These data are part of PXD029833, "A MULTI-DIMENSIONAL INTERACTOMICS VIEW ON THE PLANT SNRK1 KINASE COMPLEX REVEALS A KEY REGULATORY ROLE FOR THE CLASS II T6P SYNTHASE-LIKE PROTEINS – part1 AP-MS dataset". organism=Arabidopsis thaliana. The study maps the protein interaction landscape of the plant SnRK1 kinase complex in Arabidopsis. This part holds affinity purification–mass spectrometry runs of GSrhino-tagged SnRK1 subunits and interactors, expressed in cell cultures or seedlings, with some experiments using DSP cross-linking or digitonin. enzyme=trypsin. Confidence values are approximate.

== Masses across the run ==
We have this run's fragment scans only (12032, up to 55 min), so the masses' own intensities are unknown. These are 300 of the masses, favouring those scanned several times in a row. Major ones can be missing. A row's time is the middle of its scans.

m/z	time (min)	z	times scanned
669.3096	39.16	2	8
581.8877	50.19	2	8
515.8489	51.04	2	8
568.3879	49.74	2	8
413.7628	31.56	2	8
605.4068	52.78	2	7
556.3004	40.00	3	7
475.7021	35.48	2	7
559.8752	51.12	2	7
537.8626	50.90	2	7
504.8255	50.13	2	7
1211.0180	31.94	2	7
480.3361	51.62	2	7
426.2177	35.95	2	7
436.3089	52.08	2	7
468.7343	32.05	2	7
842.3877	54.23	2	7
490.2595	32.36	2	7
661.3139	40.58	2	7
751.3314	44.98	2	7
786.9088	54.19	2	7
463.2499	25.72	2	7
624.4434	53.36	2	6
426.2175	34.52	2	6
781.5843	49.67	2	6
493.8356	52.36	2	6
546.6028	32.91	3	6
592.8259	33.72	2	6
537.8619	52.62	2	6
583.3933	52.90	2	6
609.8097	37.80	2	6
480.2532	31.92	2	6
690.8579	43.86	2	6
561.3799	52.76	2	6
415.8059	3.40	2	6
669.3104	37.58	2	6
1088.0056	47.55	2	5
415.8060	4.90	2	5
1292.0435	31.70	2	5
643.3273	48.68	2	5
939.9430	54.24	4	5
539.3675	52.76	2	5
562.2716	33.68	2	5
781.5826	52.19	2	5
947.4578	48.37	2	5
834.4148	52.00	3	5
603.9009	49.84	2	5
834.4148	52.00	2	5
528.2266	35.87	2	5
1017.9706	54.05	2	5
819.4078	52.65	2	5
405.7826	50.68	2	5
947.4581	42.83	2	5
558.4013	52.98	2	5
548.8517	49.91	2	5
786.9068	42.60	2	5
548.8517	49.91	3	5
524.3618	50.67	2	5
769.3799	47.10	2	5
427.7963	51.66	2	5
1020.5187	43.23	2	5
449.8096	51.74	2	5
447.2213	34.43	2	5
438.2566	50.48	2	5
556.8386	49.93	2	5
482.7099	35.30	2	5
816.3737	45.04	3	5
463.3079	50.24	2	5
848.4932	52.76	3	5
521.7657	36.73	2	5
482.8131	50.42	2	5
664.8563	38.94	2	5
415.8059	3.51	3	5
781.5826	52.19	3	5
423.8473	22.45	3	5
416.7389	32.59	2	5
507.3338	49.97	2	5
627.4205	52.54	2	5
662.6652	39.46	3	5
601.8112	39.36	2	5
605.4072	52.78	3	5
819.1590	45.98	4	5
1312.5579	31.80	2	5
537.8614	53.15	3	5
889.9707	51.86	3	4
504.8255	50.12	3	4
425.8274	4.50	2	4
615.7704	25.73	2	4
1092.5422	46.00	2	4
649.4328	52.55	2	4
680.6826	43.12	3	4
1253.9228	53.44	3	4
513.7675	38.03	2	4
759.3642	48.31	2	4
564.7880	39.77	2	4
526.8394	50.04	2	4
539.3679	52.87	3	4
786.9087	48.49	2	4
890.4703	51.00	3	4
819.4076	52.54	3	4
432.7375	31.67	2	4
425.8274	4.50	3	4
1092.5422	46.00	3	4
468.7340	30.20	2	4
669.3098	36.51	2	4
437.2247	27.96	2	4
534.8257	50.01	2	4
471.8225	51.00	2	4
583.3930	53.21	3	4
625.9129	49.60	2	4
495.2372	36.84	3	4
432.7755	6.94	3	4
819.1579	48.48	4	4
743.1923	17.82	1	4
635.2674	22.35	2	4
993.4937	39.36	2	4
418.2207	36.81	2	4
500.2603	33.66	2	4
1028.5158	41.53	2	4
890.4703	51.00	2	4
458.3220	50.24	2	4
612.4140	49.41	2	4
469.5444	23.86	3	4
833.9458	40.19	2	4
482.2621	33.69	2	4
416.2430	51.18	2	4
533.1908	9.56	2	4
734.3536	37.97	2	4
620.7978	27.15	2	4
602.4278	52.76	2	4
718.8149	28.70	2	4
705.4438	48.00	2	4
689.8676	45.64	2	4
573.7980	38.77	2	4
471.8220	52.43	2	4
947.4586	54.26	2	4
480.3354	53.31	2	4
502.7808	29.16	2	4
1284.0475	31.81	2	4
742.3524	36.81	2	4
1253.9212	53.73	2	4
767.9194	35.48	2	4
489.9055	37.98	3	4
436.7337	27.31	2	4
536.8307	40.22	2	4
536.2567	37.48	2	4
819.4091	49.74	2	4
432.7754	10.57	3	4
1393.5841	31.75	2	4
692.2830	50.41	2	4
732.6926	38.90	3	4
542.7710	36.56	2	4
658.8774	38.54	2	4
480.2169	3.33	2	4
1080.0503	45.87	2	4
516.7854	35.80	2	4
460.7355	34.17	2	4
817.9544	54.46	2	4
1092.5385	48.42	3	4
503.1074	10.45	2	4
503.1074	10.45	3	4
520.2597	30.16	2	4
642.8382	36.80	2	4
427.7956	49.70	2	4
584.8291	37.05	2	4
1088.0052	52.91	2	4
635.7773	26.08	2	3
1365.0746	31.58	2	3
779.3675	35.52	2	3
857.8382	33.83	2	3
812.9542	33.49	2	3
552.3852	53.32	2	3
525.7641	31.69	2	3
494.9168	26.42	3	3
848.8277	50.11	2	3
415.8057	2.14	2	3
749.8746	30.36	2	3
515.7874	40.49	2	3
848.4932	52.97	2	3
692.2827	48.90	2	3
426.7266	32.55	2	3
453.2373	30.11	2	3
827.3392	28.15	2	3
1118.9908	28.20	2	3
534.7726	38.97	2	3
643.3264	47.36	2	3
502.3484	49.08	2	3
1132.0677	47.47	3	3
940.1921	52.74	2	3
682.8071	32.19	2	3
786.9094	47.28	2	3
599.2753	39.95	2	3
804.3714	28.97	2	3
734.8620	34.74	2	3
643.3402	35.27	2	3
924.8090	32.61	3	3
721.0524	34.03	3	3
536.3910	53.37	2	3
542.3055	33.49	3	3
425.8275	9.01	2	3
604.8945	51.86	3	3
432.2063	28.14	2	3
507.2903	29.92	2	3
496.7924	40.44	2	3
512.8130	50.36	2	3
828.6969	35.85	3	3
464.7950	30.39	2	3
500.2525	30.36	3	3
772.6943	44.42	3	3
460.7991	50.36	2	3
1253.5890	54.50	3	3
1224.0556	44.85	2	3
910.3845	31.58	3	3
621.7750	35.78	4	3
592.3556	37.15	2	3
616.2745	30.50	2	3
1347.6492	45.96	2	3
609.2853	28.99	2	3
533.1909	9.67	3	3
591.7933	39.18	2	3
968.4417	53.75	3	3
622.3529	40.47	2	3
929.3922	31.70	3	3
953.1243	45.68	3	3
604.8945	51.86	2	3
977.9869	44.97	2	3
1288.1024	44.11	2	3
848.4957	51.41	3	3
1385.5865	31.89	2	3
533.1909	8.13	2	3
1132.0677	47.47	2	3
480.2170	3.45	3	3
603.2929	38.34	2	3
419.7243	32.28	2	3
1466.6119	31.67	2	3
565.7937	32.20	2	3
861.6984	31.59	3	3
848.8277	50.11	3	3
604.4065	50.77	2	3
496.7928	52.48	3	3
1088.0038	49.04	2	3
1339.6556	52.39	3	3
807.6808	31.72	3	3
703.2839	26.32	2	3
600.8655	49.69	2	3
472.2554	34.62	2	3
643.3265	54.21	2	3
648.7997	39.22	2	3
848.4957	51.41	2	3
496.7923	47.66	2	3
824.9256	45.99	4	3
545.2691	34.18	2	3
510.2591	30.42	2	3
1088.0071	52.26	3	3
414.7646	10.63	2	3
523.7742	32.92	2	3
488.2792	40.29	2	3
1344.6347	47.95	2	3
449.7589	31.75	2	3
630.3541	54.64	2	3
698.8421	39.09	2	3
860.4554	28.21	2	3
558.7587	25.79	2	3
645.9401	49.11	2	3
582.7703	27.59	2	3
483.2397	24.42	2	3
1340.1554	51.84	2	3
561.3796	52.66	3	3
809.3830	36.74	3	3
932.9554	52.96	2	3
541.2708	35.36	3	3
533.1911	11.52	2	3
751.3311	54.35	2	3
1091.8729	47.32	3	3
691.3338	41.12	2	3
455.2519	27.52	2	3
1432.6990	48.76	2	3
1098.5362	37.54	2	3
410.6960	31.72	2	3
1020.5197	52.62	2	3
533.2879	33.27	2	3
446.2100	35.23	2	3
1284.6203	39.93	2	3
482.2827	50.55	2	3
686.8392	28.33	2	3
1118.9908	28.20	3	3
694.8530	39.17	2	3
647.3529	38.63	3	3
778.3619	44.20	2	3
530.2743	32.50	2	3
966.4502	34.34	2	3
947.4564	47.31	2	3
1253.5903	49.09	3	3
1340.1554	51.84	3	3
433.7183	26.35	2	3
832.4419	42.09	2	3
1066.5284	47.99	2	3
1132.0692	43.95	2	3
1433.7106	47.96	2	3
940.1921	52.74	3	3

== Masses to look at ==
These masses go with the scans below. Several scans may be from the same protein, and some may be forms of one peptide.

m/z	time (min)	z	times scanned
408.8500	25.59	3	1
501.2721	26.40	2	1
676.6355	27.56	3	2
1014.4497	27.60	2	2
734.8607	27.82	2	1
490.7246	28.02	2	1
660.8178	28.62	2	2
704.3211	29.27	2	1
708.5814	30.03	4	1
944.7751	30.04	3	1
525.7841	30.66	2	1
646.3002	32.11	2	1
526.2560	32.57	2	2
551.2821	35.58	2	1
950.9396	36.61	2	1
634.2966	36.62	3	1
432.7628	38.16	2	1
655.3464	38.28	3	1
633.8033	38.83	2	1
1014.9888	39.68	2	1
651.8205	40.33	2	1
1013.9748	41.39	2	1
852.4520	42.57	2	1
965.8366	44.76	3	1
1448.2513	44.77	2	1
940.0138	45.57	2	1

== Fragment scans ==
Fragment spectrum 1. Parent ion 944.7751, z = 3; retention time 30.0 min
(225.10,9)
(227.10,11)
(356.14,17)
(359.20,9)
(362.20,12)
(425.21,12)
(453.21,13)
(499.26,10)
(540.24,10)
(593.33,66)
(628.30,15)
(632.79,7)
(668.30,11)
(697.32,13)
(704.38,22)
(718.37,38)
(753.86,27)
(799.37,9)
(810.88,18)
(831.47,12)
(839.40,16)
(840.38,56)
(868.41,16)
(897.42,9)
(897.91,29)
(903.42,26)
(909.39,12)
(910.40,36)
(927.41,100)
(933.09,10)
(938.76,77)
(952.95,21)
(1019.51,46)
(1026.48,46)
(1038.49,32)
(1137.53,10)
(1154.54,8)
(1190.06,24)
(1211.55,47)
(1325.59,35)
Ion assignments: 362.20 is y4 | 499.26 is y5 | 628.30 is y6 | 840.38 is y8 | 927.41 is y9 | 1026.48 is y10 | 1154.54 is y11 | 1211.55 is y12 | 1325.59 is y13 | 897.42 is y17^2 | 1190.06 is y22^2 | 868.41 is y24^3 | 453.21 is b4 | 540.24 is b5 | 668.30 is b6 | 910.40 is b8 | 1038.49 is b9 | 632.79 is b11^2 | 697.32 is b12^2 | 753.86 is b13^2 | 810.88 is b14^2 | 839.40 is b15^2 | 903.42 is b16^2 | 952.95 is b17^2 | 909.39 is y9-H2O | 1137.53 is y11-NH3 | 425.21 is a4 | 938.76 is precursor-NH3^3 | 225.10 is SH internal | 227.10 is PE internal | 356.14 is PEE internal | 897.91 is y17^2 isotope
Suggested sequence: LDSHSQNQKPEELNGQVSPDEHSGAK via the M+1 peak
Assignment confidence: 99%
Source protein: DUF7725 domain-containing protein (At5g53620, A0A178UAS7)

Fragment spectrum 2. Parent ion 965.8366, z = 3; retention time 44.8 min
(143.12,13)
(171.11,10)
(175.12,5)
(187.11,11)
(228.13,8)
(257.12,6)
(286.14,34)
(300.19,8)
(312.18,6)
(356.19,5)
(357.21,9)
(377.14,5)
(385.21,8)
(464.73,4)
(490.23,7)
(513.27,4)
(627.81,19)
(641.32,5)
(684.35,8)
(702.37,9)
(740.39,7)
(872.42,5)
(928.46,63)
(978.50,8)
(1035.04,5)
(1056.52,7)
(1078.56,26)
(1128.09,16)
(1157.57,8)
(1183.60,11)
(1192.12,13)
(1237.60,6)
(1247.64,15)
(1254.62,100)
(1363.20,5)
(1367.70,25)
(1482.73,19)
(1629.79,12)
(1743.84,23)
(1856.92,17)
Ion assignments: 175.12 is y1 | 312.18 is y2 | 702.37 is y5 | 928.46 is y7 | 464.73 is y7^2 | 1056.52 is y8 | 1157.57 is y9 | 1254.62 is y10 | 627.81 is y10^2 | 1367.70 is y11 | 684.35 is y11^2 | 1482.73 is y12 | 1629.79 is y13 | 1743.84 is y14 | 872.42 is y14^2 | 1856.92 is y15 | 978.50 is y16^2 | 1035.04 is y17^2 | 1078.56 is y18^2 | 1128.09 is y19^2 | 1192.12 is y20^2 | 1363.20 is y23^2 | 171.11 is b2 | 286.14 is b3 | 385.21 is b4 | 513.27 is b5 | 641.32 is b6 | 740.39 is b7 | 1183.60 is y20-NH3^2 | 1247.64 is y21-NH3^2 | 143.12 is a2 | 357.21 is a4 | 187.11 is VS internal | 228.13 is VQ internal | 257.12 is QQ internal | 300.19 is VSL internal | 356.19 is VQQ internal | 377.14 is NFD internal | 490.23 is INFD internal
Suggested sequence: GIDVQQVSLVINFDLPTQPENYLHR
Assignment confidence: 99%
Source protein: Eukaryotic initiation factor 4A-1 (EIF4A1, P41376) (or a close relative)

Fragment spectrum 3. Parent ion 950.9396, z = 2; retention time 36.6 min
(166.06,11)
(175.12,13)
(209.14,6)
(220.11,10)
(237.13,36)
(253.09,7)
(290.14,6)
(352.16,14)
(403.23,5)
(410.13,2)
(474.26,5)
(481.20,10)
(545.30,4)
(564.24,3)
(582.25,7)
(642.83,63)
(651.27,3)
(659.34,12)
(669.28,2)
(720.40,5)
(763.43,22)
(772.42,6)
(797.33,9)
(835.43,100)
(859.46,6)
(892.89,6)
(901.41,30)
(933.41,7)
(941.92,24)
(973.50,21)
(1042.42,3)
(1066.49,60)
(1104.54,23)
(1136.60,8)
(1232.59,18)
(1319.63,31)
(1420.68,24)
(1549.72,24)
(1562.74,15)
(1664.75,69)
Ion assignments: 175.12 is y1 | 290.14 is y2 | 403.23 is y3 | 474.26 is y4 | 545.30 is y5 | 659.34 is y6 | 772.42 is y7 | 859.46 is y8 | 973.50 is y9 | 1104.54 is y10 | 1232.59 is y11 | 1319.63 is y12 | 1420.68 is y13 | 1549.72 is y14 | 1664.75 is y15 | 901.41 is y16^2 | 237.13 is b2 | 352.16 is b3 | 481.20 is b4 | 582.25 is b5 | 669.28 is b6 | 797.33 is b7 | 1042.42 is b9 | 892.89 is y16-NH3^2 | 564.24 is b5-H2O | 651.27 is b6-H2O | 209.14 is a2 | 941.92 is precursor-H2O^2 | 253.09 is HD internal
Suggested sequence: VHDETSQMNSINAAIDR
Assignment confidence: 99%
Source protein: Protein SUPPRESSOR OF FRI 4 (SUF4, Q9C5G0)

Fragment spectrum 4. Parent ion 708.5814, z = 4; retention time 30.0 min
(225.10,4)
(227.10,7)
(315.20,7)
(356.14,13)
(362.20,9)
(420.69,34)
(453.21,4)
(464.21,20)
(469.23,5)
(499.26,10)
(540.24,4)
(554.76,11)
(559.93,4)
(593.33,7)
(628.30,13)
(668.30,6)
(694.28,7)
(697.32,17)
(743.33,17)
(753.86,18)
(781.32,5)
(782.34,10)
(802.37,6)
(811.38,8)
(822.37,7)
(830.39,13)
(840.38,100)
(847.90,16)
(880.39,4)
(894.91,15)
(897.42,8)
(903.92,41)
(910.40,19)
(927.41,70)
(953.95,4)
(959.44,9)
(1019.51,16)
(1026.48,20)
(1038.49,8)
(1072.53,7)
Ion assignments: 362.20 is y4 | 499.26 is y5 | 628.30 is y6 | 743.33 is y7 | 840.38 is y8 | 420.69 is y8^2 | 927.41 is y9 | 464.21 is y9^2 | 1026.48 is y10 | 897.42 is y17^2 | 453.21 is b4 | 540.24 is b5 | 668.30 is b6 | 782.34 is b7 | 910.40 is b8 | 1038.49 is b9 | 697.32 is b12^2 | 753.86 is b13^2 | 559.93 is b15^3 | 822.37 is y8-H2O | 802.37 is b14-NH3^2 | 830.39 is b15-H2O^2 | 894.91 is b16-NH3^2 | 225.10 is SH internal | 227.10 is PE internal | 356.14 is PEE internal | 469.23 is PEEL internal
Suggested sequence: LDSHSQNQKPEELNGQVSPDEHSGAK
Assignment confidence: 90%
Source protein: DUF7725 domain-containing protein (At5g53620, A0A178UAS7)

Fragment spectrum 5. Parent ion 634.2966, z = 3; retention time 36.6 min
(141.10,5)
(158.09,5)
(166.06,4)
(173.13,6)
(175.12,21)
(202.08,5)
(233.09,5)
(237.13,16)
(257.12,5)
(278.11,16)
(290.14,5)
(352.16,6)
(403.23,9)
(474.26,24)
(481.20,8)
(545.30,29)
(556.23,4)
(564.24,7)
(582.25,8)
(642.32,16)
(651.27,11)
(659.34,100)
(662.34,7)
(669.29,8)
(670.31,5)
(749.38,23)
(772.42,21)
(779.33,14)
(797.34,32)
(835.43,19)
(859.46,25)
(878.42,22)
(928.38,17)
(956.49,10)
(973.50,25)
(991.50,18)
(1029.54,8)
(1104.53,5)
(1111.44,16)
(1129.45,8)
The same neutral mass as scan 3, in a different charge state and at about the same time. The peaks in common include scan 3's y3, y4, y5, y6, y7, y8, y9 and y10.
Ion assignments: 175.12 is y1 | 290.14 is y2 | 403.23 is y3 | 474.26 is y4 | 545.30 is y5 | 659.34 is y6 | 772.42 is y7 | 859.46 is y8 | 973.50 is y9 | 1104.53 is y10 | 237.13 is b2 | 352.16 is b3 | 481.20 is b4 | 582.25 is b5 | 669.29 is b6 | 797.34 is b7 | 928.38 is b8 | 1129.45 is b10 | 158.09 is y1-NH3 | 642.32 is y6-NH3 | 564.24 is b5-H2O | 651.27 is b6-H2O | 779.33 is b7-H2O | 1111.44 is b10-H2O | 556.23 is b10-H2O^2 | 202.08 is NS internal | 257.12 is NAA internal
Suggested sequence: VHDETSQMNSINAAIDR
Assignment confidence: 99%
Source protein: Protein SUPPRESSOR OF FRI 4 (SUF4, Q9C5G0)

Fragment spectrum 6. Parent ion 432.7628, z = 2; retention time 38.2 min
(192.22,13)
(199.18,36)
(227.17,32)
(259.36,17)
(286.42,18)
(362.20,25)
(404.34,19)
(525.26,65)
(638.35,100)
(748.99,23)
Ion assignments: 362.20 is y3 | 525.26 is y4 | 638.35 is y5 | 227.17 is b2 | 199.18 is a2
Suggested sequence: ILIYSKQ
Assignment confidence: 95%
Source protein: Clathrin heavy chain 1 (CHC1, Q0WNJ6) (or a close relative)

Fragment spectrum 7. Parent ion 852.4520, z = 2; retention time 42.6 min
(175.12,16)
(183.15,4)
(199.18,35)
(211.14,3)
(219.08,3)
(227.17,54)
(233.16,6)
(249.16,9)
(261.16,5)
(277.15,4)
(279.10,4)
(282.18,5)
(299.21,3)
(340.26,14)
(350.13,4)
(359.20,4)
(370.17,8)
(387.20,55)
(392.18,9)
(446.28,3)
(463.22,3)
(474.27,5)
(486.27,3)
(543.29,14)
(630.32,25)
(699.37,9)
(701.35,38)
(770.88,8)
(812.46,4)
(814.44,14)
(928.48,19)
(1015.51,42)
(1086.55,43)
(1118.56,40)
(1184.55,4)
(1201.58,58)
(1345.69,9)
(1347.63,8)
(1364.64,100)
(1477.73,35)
Ion assignments: 175.12 is y1 | 359.20 is y3 | 630.32 is y6 | 1201.58 is y12 | 1364.64 is y13 | 1477.73 is y14 | 227.17 is b2 | 340.26 is b3 | 1345.69 is b13 | 1184.55 is y12-NH3 | 814.44 is b8-H2O | 199.18 is a2 | 249.16 is IY-CO internal | 277.15 is IY internal
Suggested sequence: LLIYGASNLEDGVPSR
Assignment confidence: 85%

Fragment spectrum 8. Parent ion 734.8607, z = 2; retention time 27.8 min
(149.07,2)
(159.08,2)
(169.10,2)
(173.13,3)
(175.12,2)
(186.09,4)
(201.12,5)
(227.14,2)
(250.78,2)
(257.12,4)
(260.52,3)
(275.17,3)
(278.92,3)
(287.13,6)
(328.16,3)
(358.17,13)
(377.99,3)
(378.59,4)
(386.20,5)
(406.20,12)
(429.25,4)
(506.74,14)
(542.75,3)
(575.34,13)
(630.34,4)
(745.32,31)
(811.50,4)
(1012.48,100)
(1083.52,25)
Ion assignments: 175.12 is y1 | 406.20 is y4 | 745.32 is y7 | 1012.48 is y10 | 506.74 is y10^2 | 1083.52 is y11 | 201.12 is b2 | 386.20 is b4 | 173.13 is a2 | 159.08 is TG internal | 169.10 is AP internal | 186.09 is GQ internal | 257.12 is GQA internal | 287.13 is TGQ internal | 358.17 is TGQA internal
Suggested sequence: VTGQAPAVSHDSSGR
Assignment confidence: 90%
Source protein: SHSP domain-containing protein (At2g03020, Q4PSW3)

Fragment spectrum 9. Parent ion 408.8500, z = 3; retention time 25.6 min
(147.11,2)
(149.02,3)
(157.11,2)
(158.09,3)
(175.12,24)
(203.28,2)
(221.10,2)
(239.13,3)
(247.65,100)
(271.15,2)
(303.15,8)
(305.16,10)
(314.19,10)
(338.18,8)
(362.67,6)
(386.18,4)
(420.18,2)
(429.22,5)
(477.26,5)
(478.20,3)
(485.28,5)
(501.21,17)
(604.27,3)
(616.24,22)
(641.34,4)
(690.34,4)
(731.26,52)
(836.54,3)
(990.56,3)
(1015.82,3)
Ion assignments: 175.12 is y1 | 247.65 is y3^2 | 305.16 is y4^2 | 362.67 is y5^2 | 420.18 is y6^2 | 271.15 is b3 | 386.18 is b4 | 501.21 is b5 | 616.24 is b6 | 731.26 is b7 | 157.11 is y1-H2O | 158.09 is y1-NH3 | 314.19 is y2-NH3 | 477.26 is y3-NH3 | 239.13 is y3-NH3^2
Suggested sequence: GGRDDDDYRR
Assignment confidence: 99%
Source protein: Splicing factor U2af large subunit A (U2AF65A, O23212)

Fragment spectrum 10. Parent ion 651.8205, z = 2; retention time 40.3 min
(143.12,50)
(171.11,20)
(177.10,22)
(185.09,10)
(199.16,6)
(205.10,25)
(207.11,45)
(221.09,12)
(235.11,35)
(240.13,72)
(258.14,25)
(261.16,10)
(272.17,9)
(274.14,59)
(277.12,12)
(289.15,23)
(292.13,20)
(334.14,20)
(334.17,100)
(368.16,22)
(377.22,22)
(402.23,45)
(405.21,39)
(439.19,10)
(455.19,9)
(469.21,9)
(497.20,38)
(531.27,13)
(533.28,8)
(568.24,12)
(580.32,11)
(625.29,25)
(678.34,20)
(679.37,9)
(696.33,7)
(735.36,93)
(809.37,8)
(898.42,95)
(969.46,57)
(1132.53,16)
Ion assignments: 274.14 is y3 | 402.23 is y4 | 531.27 is y5 | 678.34 is y6 | 735.36 is y7 | 898.42 is y8 | 969.46 is y9 | 1132.53 is y10 | 171.11 is b2 | 334.17 is b3 | 405.21 is b4 | 625.29 is b6 | 143.12 is a2 | 377.22 is a4 | 185.09 is PS internal | 205.10 is GF internal | 207.11 is YA-CO internal | 221.09 is YG internal | 235.11 is YA internal | 240.13 is EK-H2O internal | 258.14 is EK internal | 277.12 is FE internal | 292.13 is AYG internal | 334.14 is GFE internal | 368.16 is YGF internal | 439.19 is AYGF internal | 455.19 is YAYG internal | 497.20 is YGFE internal
Suggested sequence: GIYAYGFEKPSA
Assignment confidence: 99%
Source protein: Eukaryotic initiation factor 4A-1 (EIF4A1, P41376) (or a close relative)

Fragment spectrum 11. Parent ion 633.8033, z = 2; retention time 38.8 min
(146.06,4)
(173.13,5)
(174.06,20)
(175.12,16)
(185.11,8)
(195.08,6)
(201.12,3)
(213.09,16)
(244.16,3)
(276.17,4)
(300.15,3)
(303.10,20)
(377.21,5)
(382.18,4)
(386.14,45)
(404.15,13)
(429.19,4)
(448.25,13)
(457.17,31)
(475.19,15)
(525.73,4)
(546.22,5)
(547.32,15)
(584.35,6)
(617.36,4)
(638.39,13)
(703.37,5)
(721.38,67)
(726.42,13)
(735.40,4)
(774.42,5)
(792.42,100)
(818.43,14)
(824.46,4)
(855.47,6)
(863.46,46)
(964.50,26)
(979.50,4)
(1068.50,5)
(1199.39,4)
Ion assignments: 175.12 is y1 | 276.17 is y2 | 377.21 is y3 | 448.25 is y4 | 547.32 is y5 | 721.38 is y7 | 792.42 is y8 | 863.46 is y9 | 964.50 is y10 | 174.06 is b1 | 303.10 is b2 | 404.15 is b3 | 475.19 is b4 | 546.22 is b5 | 703.37 is y7-H2O | 774.42 is y8-H2O | 386.14 is b3-H2O | 457.17 is b4-H2O | 146.06 is a1
Suggested sequence: [+42.0106]-METAASSVATTR
Assignment confidence: 99%
Source protein: DUF7725 domain-containing protein (At5g53620, A0A178UAS7)

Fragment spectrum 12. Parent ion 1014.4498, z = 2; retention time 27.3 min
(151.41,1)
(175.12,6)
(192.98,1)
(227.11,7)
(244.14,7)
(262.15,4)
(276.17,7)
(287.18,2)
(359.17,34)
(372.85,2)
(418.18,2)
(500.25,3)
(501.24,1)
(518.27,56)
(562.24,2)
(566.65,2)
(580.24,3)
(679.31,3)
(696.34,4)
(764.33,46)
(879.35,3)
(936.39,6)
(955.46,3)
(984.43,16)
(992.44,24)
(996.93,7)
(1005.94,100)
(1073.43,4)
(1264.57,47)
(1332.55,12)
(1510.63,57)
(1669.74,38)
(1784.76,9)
Ion assignments: 175.12 is y1 | 276.17 is y2 | 518.27 is y4 | 764.33 is y6 | 879.35 is y7 | 936.39 is y8 | 1073.43 is y9 | 1332.55 is y12 | 1669.74 is y15 | 1784.76 is y16 | 244.14 is b2 | 359.17 is b3 | 696.34 is b6 | 955.46 is b9 | 1264.57 is b12 | 1510.63 is b14 | 500.25 is y4-H2O | 501.24 is y4-NH3 | 227.11 is b2-NH3 | 580.24 is b5-NH3 | 679.31 is b6-NH3 | 1005.94 is precursor-NH3^2
Suggested sequence: SRDHTVSATHGDMDQNTR
Assignment confidence: 99%
Source protein: Eukaryotic initiation factor 4A-1 (EIF4A1, P41376) (or a close relative)

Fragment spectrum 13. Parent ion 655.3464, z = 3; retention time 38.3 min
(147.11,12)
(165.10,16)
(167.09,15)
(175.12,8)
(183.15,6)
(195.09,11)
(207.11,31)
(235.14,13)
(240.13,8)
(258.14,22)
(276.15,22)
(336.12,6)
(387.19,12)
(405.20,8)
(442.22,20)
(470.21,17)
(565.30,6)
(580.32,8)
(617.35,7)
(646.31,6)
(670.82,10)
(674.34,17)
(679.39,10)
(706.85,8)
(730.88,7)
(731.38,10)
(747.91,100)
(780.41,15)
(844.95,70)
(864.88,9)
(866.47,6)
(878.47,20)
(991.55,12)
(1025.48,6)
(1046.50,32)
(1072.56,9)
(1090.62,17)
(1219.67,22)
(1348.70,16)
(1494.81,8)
Ion assignments: 147.11 is y1 | 405.20 is y3 | 617.35 is y5 | 1494.81 is y13 | 747.91 is y13^2 | 470.21 is b4 | 674.34 is b12^2 | 730.88 is b13^2 | 780.41 is b14^2 | 258.14 is y2-H2O | 387.19 is y3-H2O | 442.22 is a4 | 167.09 is GH-CO internal | 195.09 is GH internal | 731.38 is b13^2 isotope
Suggested sequence: FQGHPAVRPELDLVEEK
Assignment confidence: 90%
Source protein: At1g80930/F23A5_23 (At1g80930, Q9SAG7)

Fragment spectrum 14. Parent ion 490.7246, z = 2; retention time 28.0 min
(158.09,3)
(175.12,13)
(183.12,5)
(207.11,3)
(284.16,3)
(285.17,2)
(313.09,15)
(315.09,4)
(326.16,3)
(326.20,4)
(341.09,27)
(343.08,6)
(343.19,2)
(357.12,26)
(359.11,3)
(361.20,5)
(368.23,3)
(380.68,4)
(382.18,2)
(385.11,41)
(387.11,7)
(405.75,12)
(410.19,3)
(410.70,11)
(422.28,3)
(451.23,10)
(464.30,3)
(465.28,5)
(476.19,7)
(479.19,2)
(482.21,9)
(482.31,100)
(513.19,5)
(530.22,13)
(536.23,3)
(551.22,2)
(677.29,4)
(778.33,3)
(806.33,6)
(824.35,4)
Ion assignments: 175.12 is y1 | 451.23 is y3 | 824.35 is y6 | 530.22 is b4 | 677.29 is b5 | 806.33 is b6 | 158.09 is y1-NH3 | 513.19 is b4-NH3 | 778.33 is a6 | 482.21 is precursor-NH3^2
Suggested sequence: REEDFER
Assignment confidence: 95%
Source protein: DEAD-box ATP-dependent RNA helicase 13 (RH13, Q93Y39)

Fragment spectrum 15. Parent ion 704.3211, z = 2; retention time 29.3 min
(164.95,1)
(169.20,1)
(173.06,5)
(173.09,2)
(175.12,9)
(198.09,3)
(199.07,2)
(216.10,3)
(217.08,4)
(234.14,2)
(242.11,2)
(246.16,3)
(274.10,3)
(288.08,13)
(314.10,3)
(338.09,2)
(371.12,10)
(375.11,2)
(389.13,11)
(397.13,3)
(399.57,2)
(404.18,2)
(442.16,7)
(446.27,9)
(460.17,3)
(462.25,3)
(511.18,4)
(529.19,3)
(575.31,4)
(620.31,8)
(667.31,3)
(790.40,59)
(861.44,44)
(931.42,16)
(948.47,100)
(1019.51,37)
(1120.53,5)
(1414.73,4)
Ion assignments: 175.12 is y1 | 246.16 is y2 | 446.27 is y4 | 575.31 is y5 | 790.40 is y7 | 861.44 is y8 | 948.47 is y9 | 1019.51 is y10 | 173.06 is b2 | 288.08 is b3 | 389.13 is b4 | 460.17 is b5 | 371.12 is b4-H2O | 442.16 is b5-H2O | 529.19 is b6-H2O | 173.09 is TA internal | 198.09 is SQ-H2O internal | 199.07 is DT-H2O internal | 216.10 is SQ internal | 217.08 is DT internal | 274.10 is GDT internal
Suggested sequence: DGDTASASQETVAR
Assignment confidence: 99%
Source protein: 26S proteasome non-ATPase regulatory subunit 4 homolog (RPN10, P55034)

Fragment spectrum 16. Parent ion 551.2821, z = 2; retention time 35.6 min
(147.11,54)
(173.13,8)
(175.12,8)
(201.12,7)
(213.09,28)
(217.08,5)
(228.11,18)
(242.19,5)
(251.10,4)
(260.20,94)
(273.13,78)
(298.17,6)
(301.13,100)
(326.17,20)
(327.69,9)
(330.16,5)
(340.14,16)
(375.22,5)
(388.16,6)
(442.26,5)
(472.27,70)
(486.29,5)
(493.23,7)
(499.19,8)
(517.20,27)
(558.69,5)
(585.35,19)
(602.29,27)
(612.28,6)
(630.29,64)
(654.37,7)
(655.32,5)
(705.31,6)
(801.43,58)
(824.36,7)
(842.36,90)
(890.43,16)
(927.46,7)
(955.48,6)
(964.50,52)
Ion assignments: 147.11 is y1 | 260.20 is y2 | 375.22 is y3 | 472.27 is y4 | 585.35 is y5 | 801.43 is y7 | 964.50 is y8 | 301.13 is b2 | 388.16 is b3 | 517.20 is b4 | 630.29 is b5 | 842.36 is b7 | 242.19 is y2-H2O | 499.19 is b4-H2O | 612.28 is b5-H2O | 824.36 is b7-H2O | 273.13 is a2 | 602.29 is a5 | 213.09 is PD internal | 217.08 is SE internal | 251.10 is YS internal | 326.17 is LPD internal | 330.16 is SEL internal | 493.23 is YSEL internal
Suggested sequence: HYSELPDIK
Assignment confidence: 99%
Source protein: Clathrin heavy chain 1 (CHC1, Q0WNJ6) (or a close relative)

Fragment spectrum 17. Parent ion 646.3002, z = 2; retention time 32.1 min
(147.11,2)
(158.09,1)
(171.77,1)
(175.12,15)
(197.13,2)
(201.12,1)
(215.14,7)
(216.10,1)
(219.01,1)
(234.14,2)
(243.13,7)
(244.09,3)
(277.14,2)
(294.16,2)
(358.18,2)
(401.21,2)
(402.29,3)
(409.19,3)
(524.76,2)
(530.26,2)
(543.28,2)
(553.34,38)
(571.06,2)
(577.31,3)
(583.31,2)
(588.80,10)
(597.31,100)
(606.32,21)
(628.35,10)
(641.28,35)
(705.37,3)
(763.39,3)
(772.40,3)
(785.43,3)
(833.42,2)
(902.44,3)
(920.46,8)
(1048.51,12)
Ion assignments: -
Suggested sequence: no peptide assigned

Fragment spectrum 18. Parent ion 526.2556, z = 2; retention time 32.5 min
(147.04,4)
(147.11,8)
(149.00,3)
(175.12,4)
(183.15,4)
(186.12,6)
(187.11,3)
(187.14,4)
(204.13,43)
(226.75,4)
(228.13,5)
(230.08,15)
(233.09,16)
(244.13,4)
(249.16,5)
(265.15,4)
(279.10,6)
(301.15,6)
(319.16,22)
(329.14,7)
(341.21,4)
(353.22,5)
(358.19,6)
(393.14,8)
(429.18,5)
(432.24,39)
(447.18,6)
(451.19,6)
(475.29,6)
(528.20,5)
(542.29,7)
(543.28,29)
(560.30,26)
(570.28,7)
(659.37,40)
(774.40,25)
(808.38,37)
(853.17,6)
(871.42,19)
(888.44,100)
Ion assignments: 147.11 is y1 | 204.13 is y2 | 319.16 is y3 | 432.24 is y4 | 560.30 is y5 | 659.37 is y6 | 774.40 is y7 | 888.44 is y8 | 393.14 is b3 | 186.12 is y2-H2O | 187.11 is y2-NH3 | 301.15 is y3-H2O | 542.29 is y5-H2O | 543.28 is y5-NH3 | 871.42 is y8-NH3 | 228.13 is VQ internal | 230.08 is ND internal | 329.14 is NDV internal
Suggested sequence: YNDVQLDGK
Assignment confidence: 99%
Source protein: THO complex subunit 4A (ALY1, Q8L773)

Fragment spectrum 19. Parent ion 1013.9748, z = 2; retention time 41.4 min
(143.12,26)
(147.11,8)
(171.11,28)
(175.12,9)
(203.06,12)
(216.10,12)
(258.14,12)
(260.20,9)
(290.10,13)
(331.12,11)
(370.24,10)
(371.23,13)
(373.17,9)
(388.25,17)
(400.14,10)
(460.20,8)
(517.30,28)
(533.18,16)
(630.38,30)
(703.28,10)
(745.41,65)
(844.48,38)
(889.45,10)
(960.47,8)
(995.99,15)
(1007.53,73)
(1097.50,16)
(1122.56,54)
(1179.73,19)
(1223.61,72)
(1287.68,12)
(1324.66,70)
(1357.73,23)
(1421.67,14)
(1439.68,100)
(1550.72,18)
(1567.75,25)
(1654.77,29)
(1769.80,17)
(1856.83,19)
Ion assignments: 147.11 is y1 | 260.20 is y2 | 388.25 is y3 | 517.30 is y4 | 630.38 is y5 | 745.41 is y6 | 844.48 is y7 | 1122.56 is y9 | 1223.61 is y10 | 1324.66 is y11 | 1439.68 is y12 | 1567.75 is y13 | 1654.77 is y14 | 1769.80 is y15 | 1856.83 is y16 | 171.11 is b2 | 258.14 is b3 | 373.17 is b4 | 460.20 is b5 | 703.28 is b7 | 370.24 is y3-H2O | 371.23 is y3-NH3 | 1421.67 is y12-H2O | 1550.72 is y13-NH3 | 143.12 is a2 | 203.06 is SD internal | 216.10 is SQ internal | 290.10 is SDS internal | 331.12 is DSQ internal
Suggested sequence: AVSDSQDTTDYVDLEQLK
Assignment confidence: 99%
Source protein: DUF7725 domain-containing protein (At5g53620, A0A178UAS7)

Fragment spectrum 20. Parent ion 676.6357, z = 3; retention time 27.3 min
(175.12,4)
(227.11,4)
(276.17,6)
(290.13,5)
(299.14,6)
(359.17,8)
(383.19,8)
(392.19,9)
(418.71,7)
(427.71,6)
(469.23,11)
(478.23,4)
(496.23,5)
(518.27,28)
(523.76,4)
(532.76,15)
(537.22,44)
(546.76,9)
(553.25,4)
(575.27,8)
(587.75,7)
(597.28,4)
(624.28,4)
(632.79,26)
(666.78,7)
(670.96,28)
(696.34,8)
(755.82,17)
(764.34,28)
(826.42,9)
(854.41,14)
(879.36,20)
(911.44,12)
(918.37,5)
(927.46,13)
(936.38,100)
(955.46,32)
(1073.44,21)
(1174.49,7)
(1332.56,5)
The same neutral mass as scan 12, in a different charge state and at about the same time. Recurring here: that scan's y1, y2, y4, y6, y7, y8, y9 and y12.
Ion assignments: 175.12 is y1 | 276.17 is y2 | 518.27 is y4 | 764.34 is y6 | 879.36 is y7 | 936.38 is y8 | 1073.44 is y9 | 537.22 is y9^2 | 1174.49 is y10 | 587.75 is y10^2 | 1332.56 is y12 | 666.78 is y12^2 | 359.17 is b3 | 496.23 is b4 | 597.28 is b5 | 299.14 is b5^2 | 696.34 is b6 | 392.19 is b7^2 | 854.41 is b8 | 427.71 is b8^2 | 955.46 is b9 | 478.23 is b9^2 | 546.76 is b10^2 | 575.27 is b11^2 | 632.79 is b12^2 | 755.82 is b14^2 | 918.37 is y8-H2O | 227.11 is b2-NH3 | 290.13 is b5-H2O^2 | 383.19 is b7-H2O^2 | 418.71 is b8-H2O^2 | 469.23 is b9-H2O^2 | 826.42 is a8 | 927.46 is a9 | 670.96 is precursor-NH3^3
Suggested sequence: SRDHTVSATHGDMDQNTR
Assignment confidence: 99%
Source protein: Eukaryotic initiation factor 4A-1 (EIF4A1, P41376) (or a close relative)

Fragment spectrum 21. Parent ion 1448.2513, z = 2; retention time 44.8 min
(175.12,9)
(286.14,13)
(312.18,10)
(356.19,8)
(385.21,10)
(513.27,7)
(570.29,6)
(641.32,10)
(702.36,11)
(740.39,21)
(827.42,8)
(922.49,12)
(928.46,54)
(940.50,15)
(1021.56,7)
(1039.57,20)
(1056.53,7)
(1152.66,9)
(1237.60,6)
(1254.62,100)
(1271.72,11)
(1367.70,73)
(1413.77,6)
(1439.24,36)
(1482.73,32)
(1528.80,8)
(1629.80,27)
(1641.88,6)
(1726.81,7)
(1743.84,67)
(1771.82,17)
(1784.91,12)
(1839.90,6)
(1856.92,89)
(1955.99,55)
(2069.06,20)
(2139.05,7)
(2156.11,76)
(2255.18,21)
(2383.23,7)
The same neutral mass as scan 2, in a different charge state and at about the same time. The peaks in common include that scan's y7, y8, y10, y11, y12, y13, y14 and y15.
Ion assignments: 175.12 is y1 | 312.18 is y2 | 702.36 is y5 | 928.46 is y7 | 1056.53 is y8 | 1254.62 is y10 | 1367.70 is y11 | 1482.73 is y12 | 1629.80 is y13 | 1743.84 is y14 | 1856.92 is y15 | 1955.99 is y16 | 2069.06 is y17 | 2156.11 is y18 | 2255.18 is y19 | 2383.23 is y20 | 286.14 is b3 | 385.21 is b4 | 513.27 is b5 | 641.32 is b6 | 740.39 is b7 | 827.42 is b8 | 940.50 is b9 | 1039.57 is b10 | 1152.66 is b11 | 1413.77 is b13 | 1528.80 is b14 | 1641.88 is b15 | 1237.60 is y10-NH3 | 1726.81 is y14-NH3 | 1839.90 is y15-NH3 | 922.49 is b9-H2O | 1021.56 is b10-H2O | 1439.24 is precursor-H2O^2 | 356.19 is VQQ internal
Suggested sequence: GIDVQQVSLVINFDLPTQPENYLHR
Assignment confidence: 99%
Source protein: Eukaryotic initiation factor 4A-1 (EIF4A1, P41376) (or a close relative)

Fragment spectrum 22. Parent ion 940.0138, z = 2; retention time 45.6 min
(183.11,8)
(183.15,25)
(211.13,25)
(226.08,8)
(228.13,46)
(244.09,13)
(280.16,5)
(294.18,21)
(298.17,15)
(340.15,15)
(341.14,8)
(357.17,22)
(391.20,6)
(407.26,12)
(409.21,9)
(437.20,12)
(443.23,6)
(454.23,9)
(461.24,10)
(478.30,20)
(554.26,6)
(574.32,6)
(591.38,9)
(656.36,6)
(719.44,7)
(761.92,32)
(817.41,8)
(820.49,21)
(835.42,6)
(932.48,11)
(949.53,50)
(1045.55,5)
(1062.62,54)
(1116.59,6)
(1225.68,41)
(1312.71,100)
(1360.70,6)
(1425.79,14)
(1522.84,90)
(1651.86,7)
Ion assignments: 294.18 is y2 | 407.26 is y3 | 478.30 is y4 | 591.38 is y5 | 719.44 is y6 | 820.49 is y7 | 949.53 is y8 | 1062.62 is y9 | 1225.68 is y10 | 1312.71 is y11 | 1425.79 is y12 | 1522.84 is y13 | 761.92 is y13^2 | 228.13 is b2 | 357.17 is b3 | 454.23 is b4 | 817.41 is b7 | 340.15 is b3-NH3 | 437.20 is b4-NH3 | 226.08 is NE-H2O internal | 244.09 is NE internal | 280.16 is PIS-H2O internal | 298.17 is PIS internal | 341.14 is NEP internal | 461.24 is PISY internal | 574.32 is PISYI internal
Suggested sequence: INEPISYIETQIALFK
Assignment confidence: 99%
Source protein: 26S proteasome non-ATPase regulatory subunit 13 homolog B (RPN9B, Q8GYA6)

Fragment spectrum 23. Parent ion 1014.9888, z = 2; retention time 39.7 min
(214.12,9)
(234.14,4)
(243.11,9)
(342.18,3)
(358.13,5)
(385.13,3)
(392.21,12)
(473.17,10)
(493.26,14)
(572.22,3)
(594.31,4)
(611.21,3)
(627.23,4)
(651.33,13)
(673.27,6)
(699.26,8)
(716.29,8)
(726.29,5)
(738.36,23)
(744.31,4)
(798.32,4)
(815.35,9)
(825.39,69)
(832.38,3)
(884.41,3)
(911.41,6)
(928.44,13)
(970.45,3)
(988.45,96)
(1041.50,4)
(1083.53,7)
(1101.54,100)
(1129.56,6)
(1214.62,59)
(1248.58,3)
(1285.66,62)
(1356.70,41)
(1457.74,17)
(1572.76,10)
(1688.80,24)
Ion assignments: 234.14 is y2 | 392.21 is y4 | 493.26 is y5 | 594.31 is y6 | 651.33 is y7 | 738.36 is y8 | 825.39 is y9 | 988.45 is y10 | 1101.54 is y11 | 1214.62 is y12 | 1285.66 is y13 | 1356.70 is y14 | 1457.74 is y15 | 1572.76 is y16 | 214.12 is b2 | 342.18 is b3 | 572.22 is b5 | 673.27 is b6 | 744.31 is b7 | 815.35 is b8 | 928.44 is b9 | 1041.50 is b10 | 970.45 is y10-H2O | 1083.53 is y11-H2O | 726.29 is b7-H2O | 798.32 is b8-NH3 | 911.41 is b9-NH3 | 243.11 is NQ internal | 358.13 is NQD internal
Suggested sequence: VNQDDTAALLYSSGTTGTSK
Assignment confidence: 99%
Source protein: 4-coumarate--CoA ligase-like 2 (4CLL2, Q84P25)

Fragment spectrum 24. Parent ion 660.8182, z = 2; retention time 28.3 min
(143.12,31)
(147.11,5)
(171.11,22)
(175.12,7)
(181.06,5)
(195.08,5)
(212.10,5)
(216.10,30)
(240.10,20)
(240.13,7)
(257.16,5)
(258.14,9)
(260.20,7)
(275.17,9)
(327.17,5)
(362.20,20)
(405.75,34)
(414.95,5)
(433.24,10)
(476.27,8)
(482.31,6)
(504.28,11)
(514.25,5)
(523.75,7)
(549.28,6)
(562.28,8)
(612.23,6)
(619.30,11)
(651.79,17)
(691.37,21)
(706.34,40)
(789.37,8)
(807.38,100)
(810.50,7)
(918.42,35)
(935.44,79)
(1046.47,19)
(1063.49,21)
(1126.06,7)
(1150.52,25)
Ion assignments: 147.11 is y1 | 275.17 is y2 | 362.20 is y3 | 433.24 is y4 | 504.28 is y5 | 619.30 is y6 | 706.34 is y7 | 807.38 is y8 | 935.44 is y9 | 1063.49 is y10 | 1150.52 is y11 | 171.11 is b2 | 258.14 is b3 | 1046.47 is b11 | 257.16 is y2-H2O | 789.37 is y8-H2O | 918.42 is y9-NH3 | 240.13 is b3-H2O | 143.12 is a2 | 216.10 is SQ internal
Suggested sequence: GLSQQTSDAASQK
Assignment confidence: 90%
Source protein: Protein PAT1 homolog 1 (PAT1H1, F4J077)

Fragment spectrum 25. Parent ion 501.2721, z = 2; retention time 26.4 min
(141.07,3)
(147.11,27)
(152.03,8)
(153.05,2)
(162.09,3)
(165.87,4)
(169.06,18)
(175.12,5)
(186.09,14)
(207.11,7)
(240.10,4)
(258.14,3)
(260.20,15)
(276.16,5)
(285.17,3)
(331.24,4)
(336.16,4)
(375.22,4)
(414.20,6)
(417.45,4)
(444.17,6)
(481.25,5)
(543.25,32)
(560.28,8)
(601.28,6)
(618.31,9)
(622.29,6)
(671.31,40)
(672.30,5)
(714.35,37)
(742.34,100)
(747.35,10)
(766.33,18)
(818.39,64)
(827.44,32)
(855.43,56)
Ion assignments: 147.11 is y1 | 260.20 is y2 | 331.24 is y3 | 285.17 is b2 | 414.20 is b3 | 543.25 is b4 | 671.31 is b5 | 336.16 is b5^2 | 742.34 is b6 | 855.43 is b7 | 714.35 is a6 | 827.44 is a7
Suggested sequence: RQEEQALK
Assignment confidence: 99%
Source protein: Uncharacterized protein (AXX17_At1g17580, A0A178WL35)
Probably co-isolated: GQAEQDVEK [z=2] - 186.09 is b2 | 276.16 is y2 | 375.22 is y3 | 618.31 is y5 | 747.35 is y6 | 818.39 is y7

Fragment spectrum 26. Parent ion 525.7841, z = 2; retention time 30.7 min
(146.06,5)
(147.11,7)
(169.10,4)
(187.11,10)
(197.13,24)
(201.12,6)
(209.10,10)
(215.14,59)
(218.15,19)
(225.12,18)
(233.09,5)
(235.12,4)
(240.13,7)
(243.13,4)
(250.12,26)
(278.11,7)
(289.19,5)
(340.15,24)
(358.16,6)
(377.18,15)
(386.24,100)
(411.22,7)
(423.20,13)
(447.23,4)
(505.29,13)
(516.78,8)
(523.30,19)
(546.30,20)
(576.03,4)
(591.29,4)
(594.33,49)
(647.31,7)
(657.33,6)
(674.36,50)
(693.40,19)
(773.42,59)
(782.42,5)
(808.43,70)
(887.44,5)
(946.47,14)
Ion assignments: 147.11 is y1 | 218.15 is y2 | 289.19 is y3 | 386.24 is y4 | 523.30 is y5 | 594.33 is y6 | 693.40 is y7 | 808.43 is y8 | 243.13 is b2 | 358.16 is b3 | 201.12 is y2-NH3 | 225.12 is b2-H2O | 340.15 is b3-H2O | 647.31 is b6-H2O | 215.14 is a2 | 516.78 is precursor-H2O^2 | 169.10 is PA internal | 209.10 is AH internal | 235.12 is HP internal | 240.13 is PAA internal | 423.20 is DVAH internal
Suggested sequence: ELDVAHPAAK
Assignment confidence: 99%
Source protein: T-complex protein 1 subunit gamma (CCT3, Q84WV1)

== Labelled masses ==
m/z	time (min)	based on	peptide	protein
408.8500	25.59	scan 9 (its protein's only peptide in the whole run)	GGRDDDDYRR	U2AF65A (rests on one peptide)
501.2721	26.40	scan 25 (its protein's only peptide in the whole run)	RQEEQALK	Uncharacterized protein (A0A178WL35) (rests on one peptide)
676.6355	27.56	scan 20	SRDHTVSATHGDMDQNTR	EIF4A1 (or a close relative)
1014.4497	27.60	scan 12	SRDHTVSATHGDMDQNTR	EIF4A1 (or a close relative)
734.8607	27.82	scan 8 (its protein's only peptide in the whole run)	VTGQAPAVSHDSSGR	SHSP domain-containing protein (Q4PSW3) (rests on one peptide)
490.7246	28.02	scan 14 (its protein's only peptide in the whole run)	REEDFER	RH13 (rests on one peptide)
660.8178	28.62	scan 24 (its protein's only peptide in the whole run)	GLSQQTSDAASQK	PAT1H1 (rests on one peptide)
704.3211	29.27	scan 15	DGDTASASQETVAR	RPN10
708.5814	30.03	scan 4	LDSHSQNQKPEELNGQVSPDEHSGAK	DUF7725 domain-containing protein (A0A178UAS7)
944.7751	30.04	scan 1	LDSHSQNQKPEELNGQVSPDEHSGAK via the M+1 peak	DUF7725 domain-containing protein (A0A178UAS7)
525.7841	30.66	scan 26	ELDVAHPAAK	CCT3
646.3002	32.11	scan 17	not assigned	-
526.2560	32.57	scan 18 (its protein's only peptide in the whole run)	YNDVQLDGK	ALY1 (rests on one peptide)
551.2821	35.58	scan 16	HYSELPDIK	CHC1 (or a close relative)
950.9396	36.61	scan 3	VHDETSQMNSINAAIDR	SUF4
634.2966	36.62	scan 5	VHDETSQMNSINAAIDR	SUF4
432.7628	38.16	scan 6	ILIYSKQ	CHC1 (or a close relative)
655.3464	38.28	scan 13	FQGHPAVRPELDLVEEK	At1g80930/F23A5_23 (Q9SAG7)
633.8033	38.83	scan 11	[+42.0106]-METAASSVATTR	DUF7725 domain-containing protein (A0A178UAS7)
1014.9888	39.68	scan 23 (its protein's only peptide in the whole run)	VNQDDTAALLYSSGTTGTSK	4CLL2 (rests on one peptide)
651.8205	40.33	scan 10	GIYAYGFEKPSA	EIF4A1 (or a close relative)
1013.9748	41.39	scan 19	AVSDSQDTTDYVDLEQLK	DUF7725 domain-containing protein (A0A178UAS7)
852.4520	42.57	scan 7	LLIYGASNLEDGVPSR	-
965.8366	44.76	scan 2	GIDVQQVSLVINFDLPTQPENYLHR	EIF4A1 (or a close relative)
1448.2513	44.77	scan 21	GIDVQQVSLVINFDLPTQPENYLHR	EIF4A1 (or a close relative)
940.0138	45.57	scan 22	INEPISYIETQIALFK	RPN9B

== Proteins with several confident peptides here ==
- Scans 1, 4, 11 and 19: 3 peptides of DUF7725 domain-containing protein (At5g53620, A0A178UAS7). These scans cover residues 1-12, 31-48 and 503-528 of its 682 residues.
- Scans 2, 10, 12, 20 and 21: 3 peptides of Eukaryotic initiation factor 4A-1 (EIF4A1, P41376). These scans cover residues 53-64, 300-317 and 341-365 of its 412 residues. Each could also come from a close relative.
- Scans 6 and 16: 2 peptides of Clathrin heavy chain 1 (CHC1, Q0WNJ6). These scans cover residues 514-520 and 643-651 of its 1705 residues. Each could also come from a close relative.